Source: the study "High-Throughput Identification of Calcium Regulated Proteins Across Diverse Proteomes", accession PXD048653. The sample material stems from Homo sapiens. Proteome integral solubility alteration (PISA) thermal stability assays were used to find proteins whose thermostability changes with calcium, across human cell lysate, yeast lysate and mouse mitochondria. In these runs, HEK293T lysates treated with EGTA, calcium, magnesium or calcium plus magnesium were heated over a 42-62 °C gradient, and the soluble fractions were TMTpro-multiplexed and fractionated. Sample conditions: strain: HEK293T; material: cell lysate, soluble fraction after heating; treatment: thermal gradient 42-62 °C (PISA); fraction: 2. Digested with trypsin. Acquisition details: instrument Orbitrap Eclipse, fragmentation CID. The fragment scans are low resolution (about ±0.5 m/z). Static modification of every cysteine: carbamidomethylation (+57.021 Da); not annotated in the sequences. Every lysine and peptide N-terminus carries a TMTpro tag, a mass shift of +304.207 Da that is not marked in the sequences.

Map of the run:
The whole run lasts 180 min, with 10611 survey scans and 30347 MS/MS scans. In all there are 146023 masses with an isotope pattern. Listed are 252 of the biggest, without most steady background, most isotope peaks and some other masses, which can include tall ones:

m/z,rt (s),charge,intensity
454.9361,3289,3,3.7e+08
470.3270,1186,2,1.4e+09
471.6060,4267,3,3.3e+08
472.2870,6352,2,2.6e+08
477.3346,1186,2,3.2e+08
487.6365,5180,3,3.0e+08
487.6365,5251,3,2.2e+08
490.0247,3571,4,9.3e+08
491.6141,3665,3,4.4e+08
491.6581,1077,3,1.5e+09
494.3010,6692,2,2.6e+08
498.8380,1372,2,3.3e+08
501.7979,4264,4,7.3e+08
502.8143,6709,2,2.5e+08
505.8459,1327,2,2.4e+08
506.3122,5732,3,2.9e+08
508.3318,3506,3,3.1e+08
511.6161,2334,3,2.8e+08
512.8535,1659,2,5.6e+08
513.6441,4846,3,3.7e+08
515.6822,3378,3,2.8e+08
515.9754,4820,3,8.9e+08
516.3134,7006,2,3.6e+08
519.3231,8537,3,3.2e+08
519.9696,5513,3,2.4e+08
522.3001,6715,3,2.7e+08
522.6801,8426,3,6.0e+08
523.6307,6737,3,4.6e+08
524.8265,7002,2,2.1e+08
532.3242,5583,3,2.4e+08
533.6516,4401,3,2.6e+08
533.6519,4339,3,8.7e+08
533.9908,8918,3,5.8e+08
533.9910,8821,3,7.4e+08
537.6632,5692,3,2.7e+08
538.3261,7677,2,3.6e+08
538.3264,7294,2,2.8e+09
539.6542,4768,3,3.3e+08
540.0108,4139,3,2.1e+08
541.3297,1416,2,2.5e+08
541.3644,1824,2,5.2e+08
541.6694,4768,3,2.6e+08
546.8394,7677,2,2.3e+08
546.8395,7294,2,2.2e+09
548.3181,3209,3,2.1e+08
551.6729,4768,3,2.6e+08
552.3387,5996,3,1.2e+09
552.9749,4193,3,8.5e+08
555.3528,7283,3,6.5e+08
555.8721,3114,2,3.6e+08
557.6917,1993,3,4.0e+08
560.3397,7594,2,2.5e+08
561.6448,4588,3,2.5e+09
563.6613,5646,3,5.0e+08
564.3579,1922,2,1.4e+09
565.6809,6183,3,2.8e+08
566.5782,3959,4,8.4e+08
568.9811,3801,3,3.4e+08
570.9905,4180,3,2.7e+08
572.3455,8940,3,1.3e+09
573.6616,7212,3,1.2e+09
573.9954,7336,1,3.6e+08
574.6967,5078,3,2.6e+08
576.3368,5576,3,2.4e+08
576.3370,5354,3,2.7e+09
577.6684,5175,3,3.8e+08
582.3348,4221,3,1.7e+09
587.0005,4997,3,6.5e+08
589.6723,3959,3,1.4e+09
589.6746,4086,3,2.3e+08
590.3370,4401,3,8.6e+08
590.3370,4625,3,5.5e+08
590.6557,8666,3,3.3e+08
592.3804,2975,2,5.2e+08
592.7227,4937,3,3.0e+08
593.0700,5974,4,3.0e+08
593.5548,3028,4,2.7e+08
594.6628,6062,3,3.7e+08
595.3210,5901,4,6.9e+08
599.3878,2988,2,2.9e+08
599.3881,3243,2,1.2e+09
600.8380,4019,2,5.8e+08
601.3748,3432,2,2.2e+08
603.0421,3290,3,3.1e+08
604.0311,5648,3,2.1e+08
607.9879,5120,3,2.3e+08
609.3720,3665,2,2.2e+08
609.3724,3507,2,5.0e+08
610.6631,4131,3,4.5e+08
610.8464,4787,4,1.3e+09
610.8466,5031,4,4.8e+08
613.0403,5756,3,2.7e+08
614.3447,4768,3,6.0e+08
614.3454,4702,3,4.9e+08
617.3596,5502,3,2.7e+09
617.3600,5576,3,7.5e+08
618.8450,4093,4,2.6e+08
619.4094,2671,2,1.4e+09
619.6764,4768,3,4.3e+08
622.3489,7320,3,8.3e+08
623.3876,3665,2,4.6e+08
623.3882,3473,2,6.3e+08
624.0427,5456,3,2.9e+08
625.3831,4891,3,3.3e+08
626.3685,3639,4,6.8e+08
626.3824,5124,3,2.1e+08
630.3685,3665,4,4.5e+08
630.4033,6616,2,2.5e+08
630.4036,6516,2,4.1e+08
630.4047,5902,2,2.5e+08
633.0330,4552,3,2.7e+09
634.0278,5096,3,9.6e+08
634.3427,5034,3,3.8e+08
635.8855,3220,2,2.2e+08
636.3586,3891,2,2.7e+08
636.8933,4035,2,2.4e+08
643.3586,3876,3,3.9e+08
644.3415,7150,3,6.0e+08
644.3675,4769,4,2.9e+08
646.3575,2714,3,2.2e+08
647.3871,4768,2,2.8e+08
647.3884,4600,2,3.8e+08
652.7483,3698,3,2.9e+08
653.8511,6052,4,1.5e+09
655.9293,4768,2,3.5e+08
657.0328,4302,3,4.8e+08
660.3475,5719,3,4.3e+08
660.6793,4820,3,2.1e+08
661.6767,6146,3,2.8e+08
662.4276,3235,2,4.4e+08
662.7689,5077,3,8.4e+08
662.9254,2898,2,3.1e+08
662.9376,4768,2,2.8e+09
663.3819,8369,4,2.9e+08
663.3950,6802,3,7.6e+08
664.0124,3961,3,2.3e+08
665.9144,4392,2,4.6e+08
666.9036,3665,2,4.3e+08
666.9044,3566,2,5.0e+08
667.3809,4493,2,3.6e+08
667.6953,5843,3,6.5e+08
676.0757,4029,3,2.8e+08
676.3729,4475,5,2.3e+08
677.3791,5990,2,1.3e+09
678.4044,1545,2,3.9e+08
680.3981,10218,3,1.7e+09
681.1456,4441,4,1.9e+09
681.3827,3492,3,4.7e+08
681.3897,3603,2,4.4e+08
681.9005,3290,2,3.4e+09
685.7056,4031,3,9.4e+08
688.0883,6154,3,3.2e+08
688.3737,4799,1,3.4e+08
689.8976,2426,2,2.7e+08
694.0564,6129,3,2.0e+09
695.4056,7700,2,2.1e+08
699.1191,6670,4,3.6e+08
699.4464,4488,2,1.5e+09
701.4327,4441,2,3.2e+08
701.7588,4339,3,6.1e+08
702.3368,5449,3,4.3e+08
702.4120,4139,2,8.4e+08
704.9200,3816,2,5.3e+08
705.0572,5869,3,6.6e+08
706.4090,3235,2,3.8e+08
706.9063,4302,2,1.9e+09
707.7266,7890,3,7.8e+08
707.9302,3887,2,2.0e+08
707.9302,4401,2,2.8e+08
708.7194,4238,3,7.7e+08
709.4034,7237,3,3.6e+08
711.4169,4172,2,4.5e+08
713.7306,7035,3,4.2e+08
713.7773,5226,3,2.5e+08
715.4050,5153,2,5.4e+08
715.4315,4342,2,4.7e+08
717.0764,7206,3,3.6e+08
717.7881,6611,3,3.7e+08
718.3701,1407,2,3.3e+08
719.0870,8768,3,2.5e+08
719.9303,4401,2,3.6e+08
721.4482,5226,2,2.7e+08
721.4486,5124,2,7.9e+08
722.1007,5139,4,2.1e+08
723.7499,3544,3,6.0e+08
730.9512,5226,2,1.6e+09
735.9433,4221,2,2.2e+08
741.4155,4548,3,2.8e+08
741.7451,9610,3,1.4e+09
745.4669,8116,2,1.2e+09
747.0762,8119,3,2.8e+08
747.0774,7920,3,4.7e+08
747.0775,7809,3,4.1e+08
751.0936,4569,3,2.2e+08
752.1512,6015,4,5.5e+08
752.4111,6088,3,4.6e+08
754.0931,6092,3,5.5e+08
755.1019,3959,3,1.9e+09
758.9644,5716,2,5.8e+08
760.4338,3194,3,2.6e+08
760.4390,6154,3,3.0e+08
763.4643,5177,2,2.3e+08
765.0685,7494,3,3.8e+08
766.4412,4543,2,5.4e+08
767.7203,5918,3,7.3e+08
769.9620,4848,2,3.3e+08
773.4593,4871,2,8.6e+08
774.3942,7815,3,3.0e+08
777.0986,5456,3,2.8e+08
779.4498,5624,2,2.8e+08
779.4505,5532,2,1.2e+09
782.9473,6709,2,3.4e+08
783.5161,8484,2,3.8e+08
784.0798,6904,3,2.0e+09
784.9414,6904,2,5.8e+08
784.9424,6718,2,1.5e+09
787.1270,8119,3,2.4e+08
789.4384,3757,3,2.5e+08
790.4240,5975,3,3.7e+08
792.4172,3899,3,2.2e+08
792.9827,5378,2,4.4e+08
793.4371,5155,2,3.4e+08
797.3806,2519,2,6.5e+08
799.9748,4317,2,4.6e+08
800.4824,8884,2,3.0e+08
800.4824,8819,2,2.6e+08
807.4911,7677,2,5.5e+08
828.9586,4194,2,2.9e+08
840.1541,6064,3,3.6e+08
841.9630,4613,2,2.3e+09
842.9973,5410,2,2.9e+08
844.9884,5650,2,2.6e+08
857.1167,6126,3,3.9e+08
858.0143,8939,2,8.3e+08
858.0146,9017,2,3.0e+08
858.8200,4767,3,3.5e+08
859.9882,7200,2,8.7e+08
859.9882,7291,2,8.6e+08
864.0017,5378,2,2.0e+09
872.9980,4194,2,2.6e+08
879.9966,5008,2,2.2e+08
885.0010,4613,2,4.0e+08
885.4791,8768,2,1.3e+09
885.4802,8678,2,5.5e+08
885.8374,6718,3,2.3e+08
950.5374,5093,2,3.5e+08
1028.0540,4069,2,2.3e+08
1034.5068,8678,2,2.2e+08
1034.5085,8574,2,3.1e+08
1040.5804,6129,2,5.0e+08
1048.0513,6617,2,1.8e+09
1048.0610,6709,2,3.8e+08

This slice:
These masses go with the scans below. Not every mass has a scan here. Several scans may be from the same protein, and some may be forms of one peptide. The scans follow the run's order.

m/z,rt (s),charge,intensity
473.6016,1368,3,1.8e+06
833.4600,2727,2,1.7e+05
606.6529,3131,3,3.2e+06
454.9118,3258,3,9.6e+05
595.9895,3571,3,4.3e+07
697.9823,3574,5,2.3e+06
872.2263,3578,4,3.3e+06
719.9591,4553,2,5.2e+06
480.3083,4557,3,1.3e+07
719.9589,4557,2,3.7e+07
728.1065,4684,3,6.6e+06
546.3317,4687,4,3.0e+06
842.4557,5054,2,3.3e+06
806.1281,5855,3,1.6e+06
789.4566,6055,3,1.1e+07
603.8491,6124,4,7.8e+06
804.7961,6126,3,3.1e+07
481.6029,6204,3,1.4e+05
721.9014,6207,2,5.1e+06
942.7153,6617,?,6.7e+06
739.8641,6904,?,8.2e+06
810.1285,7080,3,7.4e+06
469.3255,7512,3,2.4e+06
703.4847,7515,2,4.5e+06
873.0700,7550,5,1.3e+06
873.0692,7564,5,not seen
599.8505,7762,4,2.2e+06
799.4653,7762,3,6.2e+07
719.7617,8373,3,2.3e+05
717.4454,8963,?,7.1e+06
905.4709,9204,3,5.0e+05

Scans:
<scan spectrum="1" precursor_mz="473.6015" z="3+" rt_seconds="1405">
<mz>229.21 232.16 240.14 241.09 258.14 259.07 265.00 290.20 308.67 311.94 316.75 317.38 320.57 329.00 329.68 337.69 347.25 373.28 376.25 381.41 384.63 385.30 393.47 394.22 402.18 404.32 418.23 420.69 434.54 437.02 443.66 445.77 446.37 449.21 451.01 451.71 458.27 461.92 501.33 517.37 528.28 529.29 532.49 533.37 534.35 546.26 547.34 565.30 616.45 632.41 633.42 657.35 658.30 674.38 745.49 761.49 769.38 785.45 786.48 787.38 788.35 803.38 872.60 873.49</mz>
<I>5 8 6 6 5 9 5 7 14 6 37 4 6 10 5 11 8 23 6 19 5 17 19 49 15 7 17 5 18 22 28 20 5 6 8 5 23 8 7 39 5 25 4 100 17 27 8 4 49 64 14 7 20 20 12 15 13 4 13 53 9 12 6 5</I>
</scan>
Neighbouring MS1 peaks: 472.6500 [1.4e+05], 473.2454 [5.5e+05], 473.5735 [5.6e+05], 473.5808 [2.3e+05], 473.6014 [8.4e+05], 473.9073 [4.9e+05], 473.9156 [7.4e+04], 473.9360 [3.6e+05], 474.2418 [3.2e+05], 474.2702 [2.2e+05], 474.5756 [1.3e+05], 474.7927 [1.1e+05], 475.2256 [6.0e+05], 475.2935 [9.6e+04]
Suggested sequence: VLVEQQQDR (confident, 99%)
Protein: Protein DDI1 homolog 2 (DDI2, Q5TDH0)
Fragment annotation:
| m/z | ion |
|---|---|
| 290.20 | y2 +DR |
| 418.23 | y3 +Q |
| 546.26 | y4 +Q |
| 674.38 | y5 +Q |
| 337.69 | y5²⁺ |
| 803.38 | y6 +E |
| 402.18 | y6²⁺ |
| 451.71 | y7²⁺ +V |
| 404.32 | b1 +V |
| 517.37 | b2 +L |
| 616.45 | b3 +V |
| 745.49 | b4 +E |
| 373.28 | b4²⁺ |
| 501.33 | b6²⁺ +QQ |
| 565.30 | b7²⁺ +Q |
| 528.28 | y4-H2O |
| 529.29 | y4-NH3 |
| 657.35 | y5-NH3 |
| 376.25 | a1 |
| 547.34 | y4 M+1 |

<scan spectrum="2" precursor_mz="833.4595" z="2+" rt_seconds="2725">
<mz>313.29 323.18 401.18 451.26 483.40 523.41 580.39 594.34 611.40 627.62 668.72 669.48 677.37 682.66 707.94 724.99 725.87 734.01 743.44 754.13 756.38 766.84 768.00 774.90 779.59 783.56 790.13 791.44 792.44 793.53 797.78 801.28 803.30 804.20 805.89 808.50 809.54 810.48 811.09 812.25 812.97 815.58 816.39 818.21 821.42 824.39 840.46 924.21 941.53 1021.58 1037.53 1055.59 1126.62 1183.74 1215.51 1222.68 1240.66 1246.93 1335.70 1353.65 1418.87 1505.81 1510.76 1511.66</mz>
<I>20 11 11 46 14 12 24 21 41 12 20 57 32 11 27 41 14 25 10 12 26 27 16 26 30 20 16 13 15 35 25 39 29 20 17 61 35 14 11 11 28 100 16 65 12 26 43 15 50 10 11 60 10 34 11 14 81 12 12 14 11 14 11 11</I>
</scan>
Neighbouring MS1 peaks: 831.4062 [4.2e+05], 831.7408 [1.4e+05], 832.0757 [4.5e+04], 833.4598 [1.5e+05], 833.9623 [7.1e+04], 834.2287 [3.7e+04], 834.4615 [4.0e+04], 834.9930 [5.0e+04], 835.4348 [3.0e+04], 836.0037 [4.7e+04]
Suggested sequence: no peptide assigned

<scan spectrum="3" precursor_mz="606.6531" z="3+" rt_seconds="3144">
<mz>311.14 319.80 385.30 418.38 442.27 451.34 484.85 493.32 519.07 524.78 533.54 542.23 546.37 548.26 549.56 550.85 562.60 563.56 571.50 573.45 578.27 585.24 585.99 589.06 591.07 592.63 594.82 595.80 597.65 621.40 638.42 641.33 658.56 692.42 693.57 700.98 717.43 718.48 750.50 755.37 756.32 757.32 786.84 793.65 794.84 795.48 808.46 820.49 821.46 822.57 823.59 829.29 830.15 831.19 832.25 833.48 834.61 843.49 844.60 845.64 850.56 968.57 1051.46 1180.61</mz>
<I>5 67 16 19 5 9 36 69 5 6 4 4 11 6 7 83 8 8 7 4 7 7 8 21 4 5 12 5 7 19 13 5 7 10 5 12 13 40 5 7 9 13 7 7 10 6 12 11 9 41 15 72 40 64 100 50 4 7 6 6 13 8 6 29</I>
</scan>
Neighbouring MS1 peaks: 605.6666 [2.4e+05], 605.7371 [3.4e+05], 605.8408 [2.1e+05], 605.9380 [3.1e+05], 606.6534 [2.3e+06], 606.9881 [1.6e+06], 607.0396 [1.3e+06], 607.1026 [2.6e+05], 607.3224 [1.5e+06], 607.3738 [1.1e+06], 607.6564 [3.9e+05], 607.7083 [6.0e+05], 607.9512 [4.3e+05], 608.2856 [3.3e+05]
Suggested sequence: IQGDDW(diox)EPRPLR (probable, 90%)
Protein: BAG family molecular chaperone regulator 3 (BAG3, O95817)
Fragment annotation:
| m/z | ion |
|---|---|
| 385.30 | y3 +PLR |
| 638.42 | y5 +PR |
| 319.80 | y5²⁺ |
| 493.32 | y7²⁺ +W(diox)E |
| 550.85 | y8²⁺ +D |
| 700.98 | y11²⁺ +QGD |
| 418.38 | b1 +I |
| 546.37 | b2 +Q |
| 718.48 | b4 +GD |
| 1051.46 | b6 +DW(diox) |
| 1180.61 | b7 +E |
| 591.07 | b7²⁺ |
| 717.43 | b9²⁺ +PR |
| 822.57 | b11²⁺ +PL |
| 621.40 | y5-NH3 |
| 750.50 | y6-NH3 |
| 968.57 | y7-NH3 |

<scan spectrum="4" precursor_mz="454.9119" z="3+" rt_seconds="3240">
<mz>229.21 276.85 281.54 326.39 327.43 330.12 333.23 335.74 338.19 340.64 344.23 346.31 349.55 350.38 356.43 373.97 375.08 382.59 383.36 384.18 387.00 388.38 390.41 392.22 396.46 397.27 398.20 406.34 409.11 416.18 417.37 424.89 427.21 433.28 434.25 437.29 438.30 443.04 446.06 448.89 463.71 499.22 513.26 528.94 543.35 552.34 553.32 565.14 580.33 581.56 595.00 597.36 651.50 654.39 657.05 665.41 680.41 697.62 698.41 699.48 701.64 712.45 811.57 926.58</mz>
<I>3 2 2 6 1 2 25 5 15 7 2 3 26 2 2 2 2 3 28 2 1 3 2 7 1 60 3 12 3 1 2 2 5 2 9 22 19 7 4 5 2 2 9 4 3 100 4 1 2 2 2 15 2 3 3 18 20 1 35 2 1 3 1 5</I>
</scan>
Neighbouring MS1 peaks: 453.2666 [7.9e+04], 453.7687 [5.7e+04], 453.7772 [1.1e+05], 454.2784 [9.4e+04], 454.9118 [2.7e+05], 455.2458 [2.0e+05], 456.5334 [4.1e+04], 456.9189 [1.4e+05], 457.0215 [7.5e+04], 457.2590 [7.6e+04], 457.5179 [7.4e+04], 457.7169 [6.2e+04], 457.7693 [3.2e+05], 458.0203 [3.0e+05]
Suggested sequence: EYTLDVYR (confident, 99%)
Protein: Tyrosine--tRNA ligase, cytoplasmic (YARS1, P54577)
Fragment annotation:
| m/z | ion |
|---|---|
| 338.19 | y2 +YR |
| 437.29 | y3 +V |
| 552.34 | y4 +D |
| 276.85 | y4²⁺ |
| 665.41 | y5 +L |
| 333.23 | y5²⁺ |
| 434.25 | b1 +E |
| 597.36 | b2 +Y |
| 698.41 | b3 +T |
| 926.58 | b5 +LD |
| 513.26 | b6²⁺ +V |
| 680.41 | b3-H2O |
| 397.27 | b4-H2O²⁺ |
| 406.34 | a1 or b4²⁺ |
| 553.32 | y4 M+1 |
| 699.48 | b3 M+1 |

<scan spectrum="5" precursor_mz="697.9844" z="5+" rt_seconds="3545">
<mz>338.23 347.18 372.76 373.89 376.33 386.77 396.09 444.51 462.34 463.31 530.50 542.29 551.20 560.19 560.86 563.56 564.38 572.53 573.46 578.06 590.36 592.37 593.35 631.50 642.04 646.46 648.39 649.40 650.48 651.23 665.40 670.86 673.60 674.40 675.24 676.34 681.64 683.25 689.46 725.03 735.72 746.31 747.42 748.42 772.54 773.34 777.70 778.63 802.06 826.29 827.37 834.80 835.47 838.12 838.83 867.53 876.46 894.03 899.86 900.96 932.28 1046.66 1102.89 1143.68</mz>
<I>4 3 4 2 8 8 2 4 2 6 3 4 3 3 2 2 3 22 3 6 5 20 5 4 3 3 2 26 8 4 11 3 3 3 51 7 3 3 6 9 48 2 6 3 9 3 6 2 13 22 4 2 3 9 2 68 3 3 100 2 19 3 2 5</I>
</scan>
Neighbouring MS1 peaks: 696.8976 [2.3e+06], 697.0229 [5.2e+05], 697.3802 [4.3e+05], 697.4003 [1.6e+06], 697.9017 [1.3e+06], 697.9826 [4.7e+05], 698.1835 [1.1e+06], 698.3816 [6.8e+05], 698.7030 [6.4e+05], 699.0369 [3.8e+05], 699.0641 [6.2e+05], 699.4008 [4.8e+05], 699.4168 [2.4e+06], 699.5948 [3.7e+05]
Suggested sequence: ASETPPPVAQPKPEAPHPGLETTLQER (confident, 99%)
Protein: Coiled-coil and C2 domain-containing protein 1A (CC2D1A, Q6P1N0)
Fragment annotation:
| m/z | ion |
|---|---|
| 646.46 | y5 |
| 747.42 | y6 +T |
| 876.46 | y7 +E |
| 1143.68 | y10 +PGL |
| 572.53 | y10²⁺ |
| 725.03 | y13²⁺ +APH |
| 838.12 | y15²⁺ +PE |
| 735.72 | y17³⁺ +PK |
| 802.06 | y19³⁺ +AQ |
| 867.53 | y21³⁺ +PV |
| 899.86 | y22³⁺ +P |
| 932.28 | y23³⁺ +P |
| 376.33 | b1 +A |
| 463.31 | b2 +S |
| 592.37 | b3 +E |
| 564.38 | a3 |
| 665.40 | a4 |
| 593.35 | b3 M+1 |
| 748.42 | y6 M+1 |

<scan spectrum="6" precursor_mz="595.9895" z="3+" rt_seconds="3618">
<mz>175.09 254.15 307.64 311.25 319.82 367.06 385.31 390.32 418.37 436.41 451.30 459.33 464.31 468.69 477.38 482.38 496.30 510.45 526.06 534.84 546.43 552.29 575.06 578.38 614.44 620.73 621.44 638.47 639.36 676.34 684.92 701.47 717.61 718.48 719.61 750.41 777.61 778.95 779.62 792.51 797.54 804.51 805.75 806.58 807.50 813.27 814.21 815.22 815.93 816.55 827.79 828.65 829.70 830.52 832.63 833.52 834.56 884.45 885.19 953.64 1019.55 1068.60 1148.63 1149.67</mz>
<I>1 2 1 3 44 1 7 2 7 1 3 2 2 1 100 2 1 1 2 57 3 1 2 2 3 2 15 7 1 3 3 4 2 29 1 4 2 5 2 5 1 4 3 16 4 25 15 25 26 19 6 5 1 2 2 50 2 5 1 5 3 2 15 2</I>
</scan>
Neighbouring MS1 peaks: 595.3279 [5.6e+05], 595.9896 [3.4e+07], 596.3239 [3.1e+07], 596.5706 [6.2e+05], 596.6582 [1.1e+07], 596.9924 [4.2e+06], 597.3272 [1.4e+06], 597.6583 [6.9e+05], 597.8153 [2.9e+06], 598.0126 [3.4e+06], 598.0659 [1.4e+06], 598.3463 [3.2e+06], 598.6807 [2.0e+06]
Against scan 3, the neutral mass is about 31.99 Da lighter. Shared peaks include scan 3's b1, b2, b4, y3, y5 and y5²⁺. Shifted by that mass, divided by the ion's charge: scan 3's b6 to 1019.55, b7 to 1148.63, b11²⁺ to 806.58, y7²⁺ to 477.38, y8²⁺ to 534.84.
Suggested sequence: IQGDDWEPRPLR (confident, 99%)
Protein: BAG family molecular chaperone regulator 3 (BAG3, O95817)
Fragment annotation:
| m/z | ion |
|---|---|
| 385.31 | y3 +PLR |
| 638.47 | y5 +PR |
| 319.82 | y5²⁺ |
| 953.64 | y7 +WE |
| 477.38 | y7²⁺ |
| 1068.60 | y8 +D |
| 534.84 | y8²⁺ |
| 684.92 | y11²⁺ +QGD |
| 418.37 | b1 +I |
| 546.43 | b2 +Q |
| 718.48 | b4 +GD |
| 833.52 | b5 +D |
| 1019.55 | b6 +W |
| 1148.63 | b7 +E |
| 806.58 | b11²⁺ |
| 816.55 | b5-NH3 |
| 614.44 | b8-H2O²⁺ |
| 639.36 | y5 M+1 |
| 719.61 | b4 M+1 |
| 834.56 | b5 M+1 |
| 1149.67 | b7 M+1 |

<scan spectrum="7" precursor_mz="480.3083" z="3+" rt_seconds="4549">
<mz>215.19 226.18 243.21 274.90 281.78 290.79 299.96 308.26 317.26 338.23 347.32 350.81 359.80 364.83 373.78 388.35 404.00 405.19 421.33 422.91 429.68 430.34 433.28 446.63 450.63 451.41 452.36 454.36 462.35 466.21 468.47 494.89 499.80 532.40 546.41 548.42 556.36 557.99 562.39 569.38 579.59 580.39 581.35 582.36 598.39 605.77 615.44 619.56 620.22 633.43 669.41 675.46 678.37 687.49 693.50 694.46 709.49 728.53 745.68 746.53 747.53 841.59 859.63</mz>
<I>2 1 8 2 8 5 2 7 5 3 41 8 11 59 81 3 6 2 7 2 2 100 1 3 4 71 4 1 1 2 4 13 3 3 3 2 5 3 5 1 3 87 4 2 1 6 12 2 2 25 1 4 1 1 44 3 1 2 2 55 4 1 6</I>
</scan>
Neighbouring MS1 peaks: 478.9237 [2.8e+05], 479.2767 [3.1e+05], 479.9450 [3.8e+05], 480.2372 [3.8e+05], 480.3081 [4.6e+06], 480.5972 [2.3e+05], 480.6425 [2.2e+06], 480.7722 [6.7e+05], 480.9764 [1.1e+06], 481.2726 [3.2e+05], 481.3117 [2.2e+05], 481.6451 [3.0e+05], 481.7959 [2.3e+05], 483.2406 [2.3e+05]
Suggested sequence: VQTILEK (confident, 99%)
Protein: BAG family molecular chaperone regulator 3 (BAG3, O95817)
Fragment annotation:
| m/z | ion |
|---|---|
| 451.41 | y1 +K |
| 580.39 | y2 +E |
| 290.79 | y2²⁺ |
| 693.50 | y3 +L |
| 347.32 | y3²⁺ |
| 404.00 | y4²⁺ +I |
| 532.40 | b2 +VQ |
| 633.43 | b3 +T |
| 746.53 | b4 +I |
| 373.78 | b4²⁺ |
| 859.63 | b5 +L |
| 430.34 | b5²⁺ |
| 494.89 | b6²⁺ +E |
| 562.39 | y2-H2O |
| 675.46 | y3-H2O |
| 615.44 | b3-H2O |
| 364.83 | b4-H2O²⁺ |
| 421.33 | b5-H2O²⁺ |
| 452.36 | y1 M+1 |
| 581.35 | y2 M+1 |
| 694.46 | y3 M+1 |
| 747.53 | b4 M+1 |

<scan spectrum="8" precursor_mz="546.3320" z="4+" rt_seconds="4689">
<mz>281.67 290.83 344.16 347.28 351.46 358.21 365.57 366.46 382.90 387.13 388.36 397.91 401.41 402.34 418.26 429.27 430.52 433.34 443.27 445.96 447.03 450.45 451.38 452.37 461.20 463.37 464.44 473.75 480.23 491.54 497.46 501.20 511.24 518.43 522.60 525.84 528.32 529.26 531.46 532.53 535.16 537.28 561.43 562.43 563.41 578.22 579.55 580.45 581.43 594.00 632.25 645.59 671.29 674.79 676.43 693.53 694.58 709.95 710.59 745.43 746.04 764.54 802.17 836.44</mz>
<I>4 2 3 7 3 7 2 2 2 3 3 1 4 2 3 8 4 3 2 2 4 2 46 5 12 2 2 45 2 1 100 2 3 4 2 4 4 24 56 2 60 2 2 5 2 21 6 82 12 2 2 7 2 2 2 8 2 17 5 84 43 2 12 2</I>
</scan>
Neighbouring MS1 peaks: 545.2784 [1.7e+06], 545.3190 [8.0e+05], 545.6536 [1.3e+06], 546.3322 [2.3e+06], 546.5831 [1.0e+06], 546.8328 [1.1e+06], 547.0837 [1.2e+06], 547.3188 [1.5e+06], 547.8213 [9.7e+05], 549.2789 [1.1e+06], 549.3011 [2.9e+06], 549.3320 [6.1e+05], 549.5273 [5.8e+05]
Suggested sequence: GKGPLPMEAIEK (confident, 99%)
Protein: Coiled-coil and C2 domain-containing protein 1A (CC2D1A, Q6P1N0)
Fragment annotation:
| m/z | ion |
|---|---|
| 451.38 | y1 +K |
| 580.45 | y2 +E |
| 693.53 | y3 +I |
| 561.43 | y7²⁺ |
| 531.46 | b5²⁺ |
| 645.59 | b7²⁺ +PM |
| 709.95 | b8²⁺ +E |
| 745.43 | b9²⁺ +A |
| 802.17 | b10²⁺ +I |
| 562.43 | y2-H2O |
| 452.37 | y1 M+1 |
| 563.41 | y2-H2O M+1 |
| 581.43 | y2 M+1 |
| 694.58 | y3 M+1 |

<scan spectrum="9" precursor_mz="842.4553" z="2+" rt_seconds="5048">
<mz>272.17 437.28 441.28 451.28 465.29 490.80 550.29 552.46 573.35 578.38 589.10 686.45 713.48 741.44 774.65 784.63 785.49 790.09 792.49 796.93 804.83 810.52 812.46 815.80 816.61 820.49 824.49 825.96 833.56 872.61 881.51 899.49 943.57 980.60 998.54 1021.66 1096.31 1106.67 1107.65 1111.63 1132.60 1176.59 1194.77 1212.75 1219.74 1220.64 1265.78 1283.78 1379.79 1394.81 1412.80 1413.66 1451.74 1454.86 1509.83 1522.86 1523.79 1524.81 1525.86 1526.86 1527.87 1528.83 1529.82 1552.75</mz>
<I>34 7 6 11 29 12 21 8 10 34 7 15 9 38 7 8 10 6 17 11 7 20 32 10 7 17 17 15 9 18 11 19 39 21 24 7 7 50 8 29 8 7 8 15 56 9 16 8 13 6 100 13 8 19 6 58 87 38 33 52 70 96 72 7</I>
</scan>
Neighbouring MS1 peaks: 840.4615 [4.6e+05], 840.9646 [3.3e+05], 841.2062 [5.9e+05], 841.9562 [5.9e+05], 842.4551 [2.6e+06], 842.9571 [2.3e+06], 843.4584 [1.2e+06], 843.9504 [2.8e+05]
Suggested sequence: CLYASVLTAQ(deam)PR (confident, 99%)
Protein: Elongation factor 2 (EEF2, P13639)
Fragment annotation:
| m/z | ion |
|---|---|
| 272.17 | y2 +PR |
| 573.35 | y5 +TAQ(deam) |
| 686.45 | y6 +L |
| 785.49 | y7 +V |
| 872.61 | y8 +S |
| 943.57 | y9 +A |
| 1106.67 | y10 +Y |
| 1219.74 | y11 +L |
| 465.29 | b1 +C |
| 578.38 | b2 +L |
| 741.44 | b3 +Y |
| 812.46 | b4 +A |
| 899.49 | b5 +S |
| 998.54 | b6 +V |
| 1111.63 | b7 +L |
| 1212.75 | b8 +T |
| 1283.78 | b9 +A |
| 1412.80 | b10 +Q(deam) |
| 1509.83 | b11 +P |
| 881.51 | b5-H2O |
| 980.60 | b6-H2O |
| 1194.77 | b8-H2O |
| 1265.78 | b9-H2O |
| 1394.81 | b10-H2O |
| 437.28 | a1 |
| 550.29 | a2 |
| 713.48 | a3 |
| 833.56 | precursor-H2O²⁺ |
| 1107.65 | y10 M+1 |
| 1220.64 | y11 M+1 |
| 1413.66 | b10 M+1 |

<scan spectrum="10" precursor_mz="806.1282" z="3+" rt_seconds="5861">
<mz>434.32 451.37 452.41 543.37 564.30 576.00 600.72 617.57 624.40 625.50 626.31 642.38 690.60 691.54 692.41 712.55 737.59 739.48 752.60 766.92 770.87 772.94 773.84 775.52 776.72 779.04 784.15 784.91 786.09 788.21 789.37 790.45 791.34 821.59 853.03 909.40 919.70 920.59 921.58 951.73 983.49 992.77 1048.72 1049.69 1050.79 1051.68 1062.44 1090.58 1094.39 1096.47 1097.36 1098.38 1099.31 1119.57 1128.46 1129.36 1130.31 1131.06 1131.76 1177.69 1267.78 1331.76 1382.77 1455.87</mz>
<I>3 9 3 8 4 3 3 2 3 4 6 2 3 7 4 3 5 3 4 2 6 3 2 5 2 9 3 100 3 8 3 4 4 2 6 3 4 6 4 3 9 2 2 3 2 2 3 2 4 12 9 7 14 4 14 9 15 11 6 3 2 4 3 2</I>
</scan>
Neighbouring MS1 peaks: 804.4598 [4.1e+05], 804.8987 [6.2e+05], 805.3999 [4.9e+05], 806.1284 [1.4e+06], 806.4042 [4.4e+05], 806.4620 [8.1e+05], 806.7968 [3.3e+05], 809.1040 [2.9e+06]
Suggested sequence: M(ox)FIGGLSW(kyn)DTTKK (unlikely, 35%)
Protein: Heterogeneous nuclear ribonucleoprotein D0 (HNRNPD, Q14103), if the peptide is right
Fragment annotation:
| m/z | ion |
|---|---|
| 451.37 | y1 +K |
| 543.37 | y4²⁺ +TTK |
| 739.48 | y7²⁺ +SW(kyn)D |
| 853.03 | y10²⁺ +GGL |
| 712.55 | b3 +M(ox)FI |
| 1331.76 | b9 |
| 434.32 | y1-NH3 |
| 983.49 | b12²⁺ or y12²⁺ |

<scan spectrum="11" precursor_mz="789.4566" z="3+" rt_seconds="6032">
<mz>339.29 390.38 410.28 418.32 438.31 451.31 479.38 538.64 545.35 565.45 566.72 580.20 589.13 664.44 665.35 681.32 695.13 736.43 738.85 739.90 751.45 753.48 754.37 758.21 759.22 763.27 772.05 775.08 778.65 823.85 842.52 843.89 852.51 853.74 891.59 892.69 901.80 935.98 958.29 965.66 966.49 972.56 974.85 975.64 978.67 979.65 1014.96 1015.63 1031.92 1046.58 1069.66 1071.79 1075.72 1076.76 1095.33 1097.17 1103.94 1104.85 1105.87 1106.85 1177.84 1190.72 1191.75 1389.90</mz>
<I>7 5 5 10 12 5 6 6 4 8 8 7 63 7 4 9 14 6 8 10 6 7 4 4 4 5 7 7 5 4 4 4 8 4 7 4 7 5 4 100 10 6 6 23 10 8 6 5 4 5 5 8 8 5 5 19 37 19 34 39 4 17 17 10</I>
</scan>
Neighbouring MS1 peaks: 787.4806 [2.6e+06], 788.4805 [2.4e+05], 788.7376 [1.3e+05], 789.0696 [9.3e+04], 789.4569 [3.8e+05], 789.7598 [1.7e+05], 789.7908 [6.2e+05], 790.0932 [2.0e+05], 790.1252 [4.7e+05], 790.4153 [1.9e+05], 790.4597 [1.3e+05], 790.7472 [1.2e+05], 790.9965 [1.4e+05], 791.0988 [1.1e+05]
Suggested sequence: IFVGGLSPDTPEEKIR (confident, 99%)
Protein: Heterogeneous nuclear ribonucleoprotein D0 (HNRNPD, Q14103)
Fragment annotation:
| m/z | ion |
|---|---|
| 589.13 | y7²⁺ |
| 738.85 | y10²⁺ +SPD |
| 901.80 | y14²⁺ |
| 418.32 | b1 +I |
| 565.45 | b2 +F |
| 664.44 | b3 +V |
| 778.65 | b5 +GG |
| 891.59 | b6 +L |
| 1190.72 | b9 +SPD |
| 390.38 | a1 |
| 695.13 | y9²⁺ or b11²⁺ |
| 978.67 | y5 or b7 |
| 1075.72 | y6 or b8 |
| 892.69 | b6 M+1 |

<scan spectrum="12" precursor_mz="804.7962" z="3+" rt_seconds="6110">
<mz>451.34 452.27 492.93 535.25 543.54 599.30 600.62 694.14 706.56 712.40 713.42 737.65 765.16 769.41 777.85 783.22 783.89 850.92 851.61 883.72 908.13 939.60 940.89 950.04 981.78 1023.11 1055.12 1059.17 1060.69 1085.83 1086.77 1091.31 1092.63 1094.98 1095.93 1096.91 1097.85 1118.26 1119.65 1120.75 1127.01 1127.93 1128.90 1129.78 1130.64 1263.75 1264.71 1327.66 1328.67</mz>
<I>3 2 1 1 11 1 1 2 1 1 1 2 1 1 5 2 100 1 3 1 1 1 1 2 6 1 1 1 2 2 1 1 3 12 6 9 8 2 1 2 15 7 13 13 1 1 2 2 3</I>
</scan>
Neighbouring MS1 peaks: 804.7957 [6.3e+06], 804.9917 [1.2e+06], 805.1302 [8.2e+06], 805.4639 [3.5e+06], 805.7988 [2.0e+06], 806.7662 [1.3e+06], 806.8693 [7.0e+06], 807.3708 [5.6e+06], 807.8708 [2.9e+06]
Suggested sequence: M(ox)FIGGLSWDTTKK (probable, 90%)
Protein: Heterogeneous nuclear ribonucleoprotein D0 (HNRNPD, Q14103)
Fragment annotation:
| m/z | ion |
|---|---|
| 451.34 | y1 +K |
| 543.54 | y4²⁺ +TTK |
| 694.14 | y6²⁺ +WD |
| 737.65 | y7²⁺ +S |

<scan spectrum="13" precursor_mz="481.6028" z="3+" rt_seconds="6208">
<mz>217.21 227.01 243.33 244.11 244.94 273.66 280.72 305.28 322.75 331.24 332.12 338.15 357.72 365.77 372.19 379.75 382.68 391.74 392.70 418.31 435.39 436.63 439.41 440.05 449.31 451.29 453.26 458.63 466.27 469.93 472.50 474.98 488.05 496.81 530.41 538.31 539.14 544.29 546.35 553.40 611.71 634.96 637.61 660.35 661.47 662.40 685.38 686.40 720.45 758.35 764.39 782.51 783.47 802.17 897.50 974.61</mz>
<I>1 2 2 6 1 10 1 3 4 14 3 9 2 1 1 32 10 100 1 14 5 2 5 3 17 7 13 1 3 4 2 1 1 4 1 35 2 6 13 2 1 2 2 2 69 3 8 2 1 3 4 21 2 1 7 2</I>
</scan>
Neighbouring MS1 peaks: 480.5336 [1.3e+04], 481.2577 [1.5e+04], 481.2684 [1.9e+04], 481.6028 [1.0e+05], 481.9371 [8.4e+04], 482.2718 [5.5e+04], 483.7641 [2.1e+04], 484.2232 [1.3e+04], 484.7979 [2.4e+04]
Suggested sequence: LQDPFSLYR (confident, 99%)
Protein: Succinate dehydrogenase [ubiquinone] iron-sulfur subunit, mitochondrial (SDHB, P21912)
Fragment annotation:
| m/z | ion |
|---|---|
| 338.15 | y2 +YR |
| 451.29 | y3 +L |
| 538.31 | y4 +S |
| 685.38 | y5 +F |
| 782.51 | y6 +P |
| 391.74 | y6²⁺ |
| 897.50 | y7 +D |
| 449.31 | y7²⁺ |
| 418.31 | b1 +L |
| 546.35 | b2 +Q |
| 273.66 | b2²⁺ |
| 661.47 | b3 +D |
| 331.24 | b3²⁺ |
| 758.35 | b4 +P |
| 379.75 | b4²⁺ |
| 453.26 | b5²⁺ +F |
| 496.81 | b6²⁺ +S |
| 553.40 | b7²⁺ +L |
| 764.39 | y6-H2O |
| 382.68 | y6-H2O²⁺ |
| 544.29 | b7-H2O²⁺ |
| 539.14 | y4 M+1 |
| 662.40 | b3 M+1 |
| 686.40 | y5 M+1 |
| 783.47 | y6 M+1 |

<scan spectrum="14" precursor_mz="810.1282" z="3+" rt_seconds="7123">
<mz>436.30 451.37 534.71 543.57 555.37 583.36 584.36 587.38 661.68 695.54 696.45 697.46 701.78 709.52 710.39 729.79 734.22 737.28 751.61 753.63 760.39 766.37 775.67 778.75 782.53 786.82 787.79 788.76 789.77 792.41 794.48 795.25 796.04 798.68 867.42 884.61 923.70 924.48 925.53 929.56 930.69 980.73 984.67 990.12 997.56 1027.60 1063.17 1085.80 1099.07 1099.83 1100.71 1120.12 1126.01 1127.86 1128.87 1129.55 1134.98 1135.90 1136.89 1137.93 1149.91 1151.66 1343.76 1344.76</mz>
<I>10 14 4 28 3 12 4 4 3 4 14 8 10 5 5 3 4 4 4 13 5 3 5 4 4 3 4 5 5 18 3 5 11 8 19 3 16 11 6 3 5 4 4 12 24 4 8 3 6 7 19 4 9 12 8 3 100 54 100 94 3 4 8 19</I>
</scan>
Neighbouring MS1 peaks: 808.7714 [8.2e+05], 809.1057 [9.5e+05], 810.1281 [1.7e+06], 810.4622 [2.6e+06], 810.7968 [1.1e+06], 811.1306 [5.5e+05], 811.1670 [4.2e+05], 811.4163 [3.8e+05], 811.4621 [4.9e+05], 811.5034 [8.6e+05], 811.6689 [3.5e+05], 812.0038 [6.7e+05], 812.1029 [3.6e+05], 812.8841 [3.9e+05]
Suggested sequence: MFIGGLSW(diox)DTTKK (likely, 80%)
Protein: Heterogeneous nuclear ribonucleoprotein D0 (HNRNPD, Q14103), if the peptide is right
Fragment annotation:
| m/z | ion |
|---|---|
| 451.37 | y1 +K |
| 984.67 | y3 +TK |
| 1085.80 | y4 +T |
| 543.57 | y4²⁺ |
| 753.63 | y7²⁺ +SW(diox)D |
| 867.42 | y10²⁺ +GGL |
| 997.56 | y12²⁺ +FI |
| 436.30 | b1 +M |
| 583.36 | b2 +F |
| 696.45 | b3 +I |
| 1343.76 | b9 |
| 792.41 | b5-H2O |
| 555.37 | a2 |
| 782.53 | a5 |
| 923.70 | y11²⁺ or b6 |
| 584.36 | b2 M+1 |
| 697.46 | b3 M+1 |

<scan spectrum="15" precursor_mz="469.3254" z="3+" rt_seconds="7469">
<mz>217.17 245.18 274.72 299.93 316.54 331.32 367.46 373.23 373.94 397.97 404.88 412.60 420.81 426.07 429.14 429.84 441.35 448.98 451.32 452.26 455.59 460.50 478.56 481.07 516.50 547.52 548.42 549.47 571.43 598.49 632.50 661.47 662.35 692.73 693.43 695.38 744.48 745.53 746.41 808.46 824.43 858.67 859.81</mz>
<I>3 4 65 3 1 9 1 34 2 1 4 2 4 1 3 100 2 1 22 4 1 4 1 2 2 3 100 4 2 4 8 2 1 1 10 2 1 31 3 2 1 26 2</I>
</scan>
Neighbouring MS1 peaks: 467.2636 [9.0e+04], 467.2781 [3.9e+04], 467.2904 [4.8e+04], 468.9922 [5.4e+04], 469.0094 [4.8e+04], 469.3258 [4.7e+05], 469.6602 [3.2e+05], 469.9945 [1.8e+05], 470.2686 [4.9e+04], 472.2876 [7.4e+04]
Suggested sequence: ITILLPK (probable, 95%)
Protein: DNA-directed RNA polymerase III subunit RPC7-like (POLR3GL, Q9BT43)
Fragment annotation:
| m/z | ion |
|---|---|
| 451.32 | y1 +K |
| 548.42 | y2 +P |
| 274.72 | y2²⁺ |
| 331.32 | y3²⁺ +L |
| 632.50 | b3 +ITI |
| 745.53 | b4 +L |
| 373.23 | b4²⁺ |
| 858.67 | b5 +L |
| 429.84 | b5²⁺ |
| 420.81 | b5-H2O²⁺ |
| 452.26 | y1 M+1 |
| 549.47 | y2 M+1 |
| 746.41 | b4 M+1 |
| 859.81 | b5 M+1 |

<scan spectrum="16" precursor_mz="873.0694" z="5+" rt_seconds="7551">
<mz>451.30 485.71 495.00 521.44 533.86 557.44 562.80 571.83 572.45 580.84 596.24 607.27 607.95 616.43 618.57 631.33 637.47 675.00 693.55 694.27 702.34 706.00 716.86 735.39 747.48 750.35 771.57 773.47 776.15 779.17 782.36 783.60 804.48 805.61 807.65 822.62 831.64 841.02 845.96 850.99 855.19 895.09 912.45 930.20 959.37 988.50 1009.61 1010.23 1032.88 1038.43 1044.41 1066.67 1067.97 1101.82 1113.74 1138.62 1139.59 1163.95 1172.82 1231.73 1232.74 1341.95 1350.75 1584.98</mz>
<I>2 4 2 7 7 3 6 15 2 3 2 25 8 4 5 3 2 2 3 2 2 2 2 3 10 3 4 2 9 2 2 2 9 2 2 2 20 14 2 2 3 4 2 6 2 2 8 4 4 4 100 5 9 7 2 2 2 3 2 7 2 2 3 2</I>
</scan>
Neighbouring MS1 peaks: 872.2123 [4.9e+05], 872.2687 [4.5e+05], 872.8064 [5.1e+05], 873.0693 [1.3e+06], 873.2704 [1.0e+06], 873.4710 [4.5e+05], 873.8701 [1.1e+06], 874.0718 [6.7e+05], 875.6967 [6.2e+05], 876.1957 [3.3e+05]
Suggested sequence: VTLEGPSATAPASSPGLAKPQMPPGPCSPGPLAQLQSR (probable, 90%)
Protein: Coiled-coil and C2 domain-containing protein 1A (CC2D1A, Q6P1N0)
Fragment annotation:
| m/z | ion |
|---|---|
| 631.33 | y5 |
| 702.34 | y6 +A |
| 912.45 | y8 +PL |
| 1066.67 | y10 +PG |
| 533.86 | y10²⁺ |
| 831.64 | y16²⁺ |
| 1009.61 | y19²⁺ +PQM |
| 1044.41 | y28³⁺ |
| 1067.97 | y29³⁺ +A |
| 618.57 | b3 +VTL |
| 747.48 | b4 +E |
| 804.48 | b5 +G |
| 1231.73 | b10 |
| 1172.82 | b19²⁺ |
| 1350.75 | b22²⁺ +PQM |
| 571.83 | b9-H2O²⁺ |
| 805.61 | b5 M+1 |
| 1232.74 | b10 M+1 |

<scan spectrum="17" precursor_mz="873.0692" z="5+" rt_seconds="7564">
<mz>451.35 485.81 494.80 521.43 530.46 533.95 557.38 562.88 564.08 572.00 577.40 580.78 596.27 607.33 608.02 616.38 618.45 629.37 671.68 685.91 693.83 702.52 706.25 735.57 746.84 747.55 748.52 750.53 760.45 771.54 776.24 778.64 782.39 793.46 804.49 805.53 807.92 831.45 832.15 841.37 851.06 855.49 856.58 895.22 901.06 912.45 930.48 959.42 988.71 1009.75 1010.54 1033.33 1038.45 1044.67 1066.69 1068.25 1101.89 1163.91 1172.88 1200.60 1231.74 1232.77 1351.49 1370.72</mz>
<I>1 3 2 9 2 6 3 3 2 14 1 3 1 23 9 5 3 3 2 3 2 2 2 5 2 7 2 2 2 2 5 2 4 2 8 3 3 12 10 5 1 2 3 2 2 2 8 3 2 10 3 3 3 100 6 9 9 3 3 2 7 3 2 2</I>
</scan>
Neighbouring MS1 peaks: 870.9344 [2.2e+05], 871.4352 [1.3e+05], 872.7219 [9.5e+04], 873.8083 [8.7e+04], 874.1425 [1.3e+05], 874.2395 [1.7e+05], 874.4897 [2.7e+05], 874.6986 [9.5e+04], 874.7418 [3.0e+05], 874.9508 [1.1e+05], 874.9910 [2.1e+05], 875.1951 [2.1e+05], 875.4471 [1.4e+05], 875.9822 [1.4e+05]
Same precursor as scan 16 and at about the same time. The peaks in common include that scan's b10, b19²⁺, y10, y10²⁺, y16²⁺, y19²⁺, y28³⁺ and y29³⁺.
Suggested sequence: VTLEGPSATAPASSPGLAKPQMPPGPCSPGPLAQLQSR (probable, 90%)
Protein: Coiled-coil and C2 domain-containing protein 1A (CC2D1A, Q6P1N0)
Fragment annotation:
| m/z | ion |
|---|---|
| 1066.69 | y10 |
| 533.95 | y10²⁺ |
| 831.45 | y16²⁺ |
| 1009.75 | y19²⁺ +PQM |
| 930.48 | y24³⁺ |
| 1044.67 | y28³⁺ |
| 1068.25 | y29³⁺ +A |
| 1101.89 | y30³⁺ +T |
| 618.45 | b3 +VTL |
| 747.55 | b4 +E |
| 804.49 | b5 +G |
| 1231.74 | b10 |
| 1172.88 | b19²⁺ |
| 748.52 | b4 M+1 |
| 805.53 | b5 M+1 |
| 1232.77 | b10 M+1 |

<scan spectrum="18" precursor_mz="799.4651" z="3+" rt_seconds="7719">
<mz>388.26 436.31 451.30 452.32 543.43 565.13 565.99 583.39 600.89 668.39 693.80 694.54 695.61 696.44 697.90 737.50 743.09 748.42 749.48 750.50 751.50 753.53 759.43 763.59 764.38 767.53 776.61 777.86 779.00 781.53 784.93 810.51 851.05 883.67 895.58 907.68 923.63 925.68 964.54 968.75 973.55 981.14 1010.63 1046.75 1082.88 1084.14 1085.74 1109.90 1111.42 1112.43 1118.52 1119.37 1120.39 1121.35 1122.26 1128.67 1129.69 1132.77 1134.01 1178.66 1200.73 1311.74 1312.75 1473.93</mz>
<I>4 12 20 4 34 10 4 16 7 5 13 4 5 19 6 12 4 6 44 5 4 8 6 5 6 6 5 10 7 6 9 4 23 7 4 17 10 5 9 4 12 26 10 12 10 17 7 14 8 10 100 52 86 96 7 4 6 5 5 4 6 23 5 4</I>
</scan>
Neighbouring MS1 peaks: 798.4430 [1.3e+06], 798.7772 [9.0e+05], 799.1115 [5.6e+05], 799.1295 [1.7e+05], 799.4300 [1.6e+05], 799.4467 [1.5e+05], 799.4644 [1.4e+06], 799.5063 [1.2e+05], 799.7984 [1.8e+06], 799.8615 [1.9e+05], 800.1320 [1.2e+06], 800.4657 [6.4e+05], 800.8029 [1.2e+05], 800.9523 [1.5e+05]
Relative to scan 12, this peptide measures about 15.99 Da lighter. Shared peaks include that scan's y1, y4²⁺, y6²⁺ and y7²⁺.
Suggested sequence: MFIGGLSWDTTKK (confident, 99%)
Protein: Heterogeneous nuclear ribonucleoprotein D0 (HNRNPD, Q14103)
Fragment annotation:
| m/z | ion |
|---|---|
| 451.30 | y1 +K |
| 883.67 | y2 +K |
| 1085.74 | y4 +TT |
| 543.43 | y4²⁺ |
| 1200.73 | y5 +D |
| 600.89 | y5²⁺ |
| 693.80 | y6²⁺ +W |
| 1473.93 | y7 +S |
| 737.50 | y7²⁺ |
| 851.05 | y10²⁺ +GGL |
| 907.68 | y11²⁺ +I |
| 981.14 | y12²⁺ +F |
| 436.31 | b1 +M |
| 583.39 | b2 +F |
| 696.44 | b3 +I |
| 753.53 | b4 +G |
| 810.51 | b5 +G |
| 923.63 | b6 +L |
| 1010.63 | b7 +S |
| 1311.74 | b9 +WD |
| 973.55 | b12²⁺ +TTK |
| 784.93 | y8-H2O²⁺ |
| 1178.66 | b8-H2O |
| 697.90 | b10-H2O²⁺ |
| 748.42 | b11-H2O²⁺ |
| 964.54 | b12-H2O²⁺ |
| 668.39 | a3 |
| 452.32 | y1 M+1 |
| 1312.75 | b9 M+1 |

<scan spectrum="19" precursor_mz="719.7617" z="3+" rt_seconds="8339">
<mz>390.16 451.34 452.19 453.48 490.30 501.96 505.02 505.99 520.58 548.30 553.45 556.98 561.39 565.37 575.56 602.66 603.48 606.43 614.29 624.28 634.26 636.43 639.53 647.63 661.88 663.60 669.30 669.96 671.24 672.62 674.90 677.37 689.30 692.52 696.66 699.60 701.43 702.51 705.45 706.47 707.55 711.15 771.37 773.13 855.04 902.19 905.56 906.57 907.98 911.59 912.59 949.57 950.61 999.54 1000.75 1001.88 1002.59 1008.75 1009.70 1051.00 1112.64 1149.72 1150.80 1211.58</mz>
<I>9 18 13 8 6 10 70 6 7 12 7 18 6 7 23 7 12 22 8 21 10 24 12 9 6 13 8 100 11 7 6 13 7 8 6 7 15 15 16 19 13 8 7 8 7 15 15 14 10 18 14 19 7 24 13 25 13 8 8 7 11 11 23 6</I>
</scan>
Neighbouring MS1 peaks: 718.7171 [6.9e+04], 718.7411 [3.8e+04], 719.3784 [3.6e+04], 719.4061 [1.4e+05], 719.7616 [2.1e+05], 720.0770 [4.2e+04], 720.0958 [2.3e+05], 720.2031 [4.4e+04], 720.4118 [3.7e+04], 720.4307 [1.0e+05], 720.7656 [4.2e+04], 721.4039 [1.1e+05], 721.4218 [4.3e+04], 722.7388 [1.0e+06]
Suggested sequence: RFSPIPFPPLSYK (confident, 99%)
Protein: Pre-mRNA-processing-splicing factor 8 (PRPF8, Q6P2Q9)
Fragment annotation:
| m/z | ion |
|---|---|
| 451.34 | y1 +K |
| 614.29 | y2 +Y |
| 701.43 | y3 +S |
| 911.59 | y5 +PL |
| 1008.75 | y6 +P |
| 505.02 | y6²⁺ |
| 905.56 | b5 |
| 453.48 | b5²⁺ |
| 1002.59 | b6 +P |
| 501.96 | b6²⁺ |
| 1149.72 | b7 +F |
| 575.56 | b7²⁺ |
| 672.62 | b9²⁺ +PP |
| 677.37 | b3-H2O |
| 663.60 | b9-H2O²⁺ |

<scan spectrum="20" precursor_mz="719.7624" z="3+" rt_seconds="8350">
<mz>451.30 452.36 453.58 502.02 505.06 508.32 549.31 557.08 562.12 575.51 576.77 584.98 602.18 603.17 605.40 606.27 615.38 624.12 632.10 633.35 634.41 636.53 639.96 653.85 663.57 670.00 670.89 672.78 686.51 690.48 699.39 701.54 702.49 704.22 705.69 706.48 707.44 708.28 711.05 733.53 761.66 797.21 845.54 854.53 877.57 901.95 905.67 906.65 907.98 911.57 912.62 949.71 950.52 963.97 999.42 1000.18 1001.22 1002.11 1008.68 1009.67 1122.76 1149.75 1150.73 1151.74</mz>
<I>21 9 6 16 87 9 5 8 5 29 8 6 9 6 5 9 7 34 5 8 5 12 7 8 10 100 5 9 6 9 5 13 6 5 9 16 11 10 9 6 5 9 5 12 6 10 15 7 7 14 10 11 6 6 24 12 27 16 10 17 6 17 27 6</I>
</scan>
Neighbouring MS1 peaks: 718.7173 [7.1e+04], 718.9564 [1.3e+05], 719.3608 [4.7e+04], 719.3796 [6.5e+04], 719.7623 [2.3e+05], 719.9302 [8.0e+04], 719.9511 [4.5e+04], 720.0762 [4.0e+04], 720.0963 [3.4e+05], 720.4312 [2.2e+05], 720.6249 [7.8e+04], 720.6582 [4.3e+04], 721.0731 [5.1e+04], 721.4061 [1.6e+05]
The same precursor as scan 19 and at about the same time. Shared peaks include scan 19's b7, b7²⁺, b9²⁺, y1, y3, y5, y6 and y6²⁺.
Suggested sequence: RFSPIPFPPLSYK (probable, 90%)
Protein: Pre-mRNA-processing-splicing factor 8 (PRPF8, Q6P2Q9)
Fragment annotation:
| m/z | ion |
|---|---|
| 451.30 | y1 +K |
| 701.54 | y3 +SY |
| 911.57 | y5 +PL |
| 1008.68 | y6 +P |
| 505.06 | y6²⁺ |
| 905.67 | b5 |
| 502.02 | b6²⁺ +P |
| 1149.75 | b7 +F |
| 575.51 | b7²⁺ |
| 624.12 | b8²⁺ +P |
| 672.78 | b9²⁺ +P |
| 663.57 | b9-H2O²⁺ |
| 702.49 | y3 M+1 |
| 906.65 | b5 M+1 |
| 912.62 | y5 M+1 |

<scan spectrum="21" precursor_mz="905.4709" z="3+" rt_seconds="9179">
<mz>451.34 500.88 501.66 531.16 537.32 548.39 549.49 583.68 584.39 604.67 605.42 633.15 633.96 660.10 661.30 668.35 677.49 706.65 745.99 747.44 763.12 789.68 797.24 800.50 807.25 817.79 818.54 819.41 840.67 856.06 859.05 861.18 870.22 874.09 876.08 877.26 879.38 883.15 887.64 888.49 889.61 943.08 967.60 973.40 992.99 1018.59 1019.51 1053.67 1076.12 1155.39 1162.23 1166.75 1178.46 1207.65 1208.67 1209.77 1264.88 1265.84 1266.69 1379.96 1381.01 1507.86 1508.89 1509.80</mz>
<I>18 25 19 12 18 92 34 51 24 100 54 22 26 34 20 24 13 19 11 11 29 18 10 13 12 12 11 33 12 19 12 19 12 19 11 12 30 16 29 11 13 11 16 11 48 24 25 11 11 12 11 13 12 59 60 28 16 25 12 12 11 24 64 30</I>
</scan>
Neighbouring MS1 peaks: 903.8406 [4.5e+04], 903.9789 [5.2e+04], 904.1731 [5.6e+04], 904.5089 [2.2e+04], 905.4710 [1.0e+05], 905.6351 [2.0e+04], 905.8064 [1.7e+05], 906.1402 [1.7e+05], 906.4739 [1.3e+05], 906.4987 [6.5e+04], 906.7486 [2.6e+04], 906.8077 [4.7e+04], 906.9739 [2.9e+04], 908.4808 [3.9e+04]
Suggested sequence: TMPLASLFVDQPGSCEEPK (confident, 99%)
Protein: Mitogen-activated protein kinase kinase kinase 21 (MAP3K21, Q5TCX8)
Fragment annotation:
| m/z | ion |
|---|---|
| 451.34 | y1 +K |
| 548.39 | y2 +P |
| 677.49 | y3 +E |
| 1053.67 | y6 +SCE |
| 1207.65 | y8 +PG |
| 668.35 | y9²⁺ +Q |
| 1155.39 | y18²⁺ |
| 537.32 | b2 +TM |
| 747.44 | b4 +PL |
| 1018.59 | b7 +ASL |
| 1264.88 | b9 +FV |
| 633.15 | b9²⁺ |
| 1507.86 | b11 +DQ |
| 1019.51 | b16²⁺ |
| 800.50 | b5-H2O |
| 549.49 | y2 M+1 |

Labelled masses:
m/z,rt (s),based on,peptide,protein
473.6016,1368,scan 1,VLVEQQQDR,DDI2
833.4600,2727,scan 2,no label,-
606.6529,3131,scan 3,IQGDDW(diox)EPRPLR,BAG3
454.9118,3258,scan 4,EYTLDVYR,YARS1
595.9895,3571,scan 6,IQGDDWEPRPLR,BAG3
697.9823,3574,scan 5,ASETPPPVAQPKPEAPHPGLETTLQER,CC2D1A
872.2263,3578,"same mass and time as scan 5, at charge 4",ASETPPPVAQPKPEAPHPGLETTLQER,CC2D1A
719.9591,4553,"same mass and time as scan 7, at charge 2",VQTILEK,BAG3
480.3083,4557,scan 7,VQTILEK,BAG3
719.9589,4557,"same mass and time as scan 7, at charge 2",VQTILEK,BAG3
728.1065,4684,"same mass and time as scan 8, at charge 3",GKGPLPMEAIEK,CC2D1A
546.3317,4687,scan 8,GKGPLPMEAIEK,CC2D1A
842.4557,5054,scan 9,CLYASVLTAQ(deam)PR,EEF2
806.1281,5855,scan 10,M(ox)FIGGLSW(kyn)DTTKK (only a guess),"HNRNPD, if the peptide is right"
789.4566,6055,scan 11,IFVGGLSPDTPEEKIR,HNRNPD
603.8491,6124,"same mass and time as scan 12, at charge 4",M(ox)FIGGLSWDTTKK,HNRNPD
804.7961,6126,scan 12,M(ox)FIGGLSWDTTKK,HNRNPD
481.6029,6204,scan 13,LQDPFSLYR,SDHB
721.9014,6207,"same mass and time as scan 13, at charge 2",LQDPFSLYR,SDHB
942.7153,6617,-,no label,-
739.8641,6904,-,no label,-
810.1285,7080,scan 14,MFIGGLSW(diox)DTTKK (uncertain),"HNRNPD, if the peptide is right"
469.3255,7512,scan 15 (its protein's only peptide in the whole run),ITILLPK,POLR3GL (rests on one peptide)
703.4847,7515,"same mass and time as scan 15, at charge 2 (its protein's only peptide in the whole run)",ITILLPK,POLR3GL (rests on one peptide)
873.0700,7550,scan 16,VTLEGPSATAPASSPGLAKPQMPPGPCSPGPLAQLQSR,CC2D1A
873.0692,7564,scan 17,VTLEGPSATAPASSPGLAKPQMPPGPCSPGPLAQLQSR,CC2D1A
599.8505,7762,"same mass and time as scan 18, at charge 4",MFIGGLSWDTTKK,HNRNPD
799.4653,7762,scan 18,MFIGGLSWDTTKK,HNRNPD
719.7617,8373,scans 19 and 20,RFSPIPFPPLSYK,PRPF8
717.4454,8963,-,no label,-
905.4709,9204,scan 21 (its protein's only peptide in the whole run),TMPLASLFVDQPGSCEEPK,MAP3K21 (rests on one peptide)

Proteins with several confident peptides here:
- Scans 3, 6 and 7: 2 peptides of BAG family molecular chaperone regulator 3 (BAG3, O95817). These scans cover residues 250-261 and 487-493 of its 575 residues.
- Scans 5, 8, 16 and 17: 3 peptides of Coiled-coil and C2 domain-containing protein 1A (CC2D1A, Q6P1N0). These scans cover residues 64-75, 117-143 and 226-263 of its 951 residues.
- Scans 11, 12 and 18: 2 peptides of Heterogeneous nuclear ribonucleoprotein D0 (HNRNPD, Q14103). These scans cover residues 99-111 and 184-199 of its 355 residues. Scans 10 and 14 may belong here too.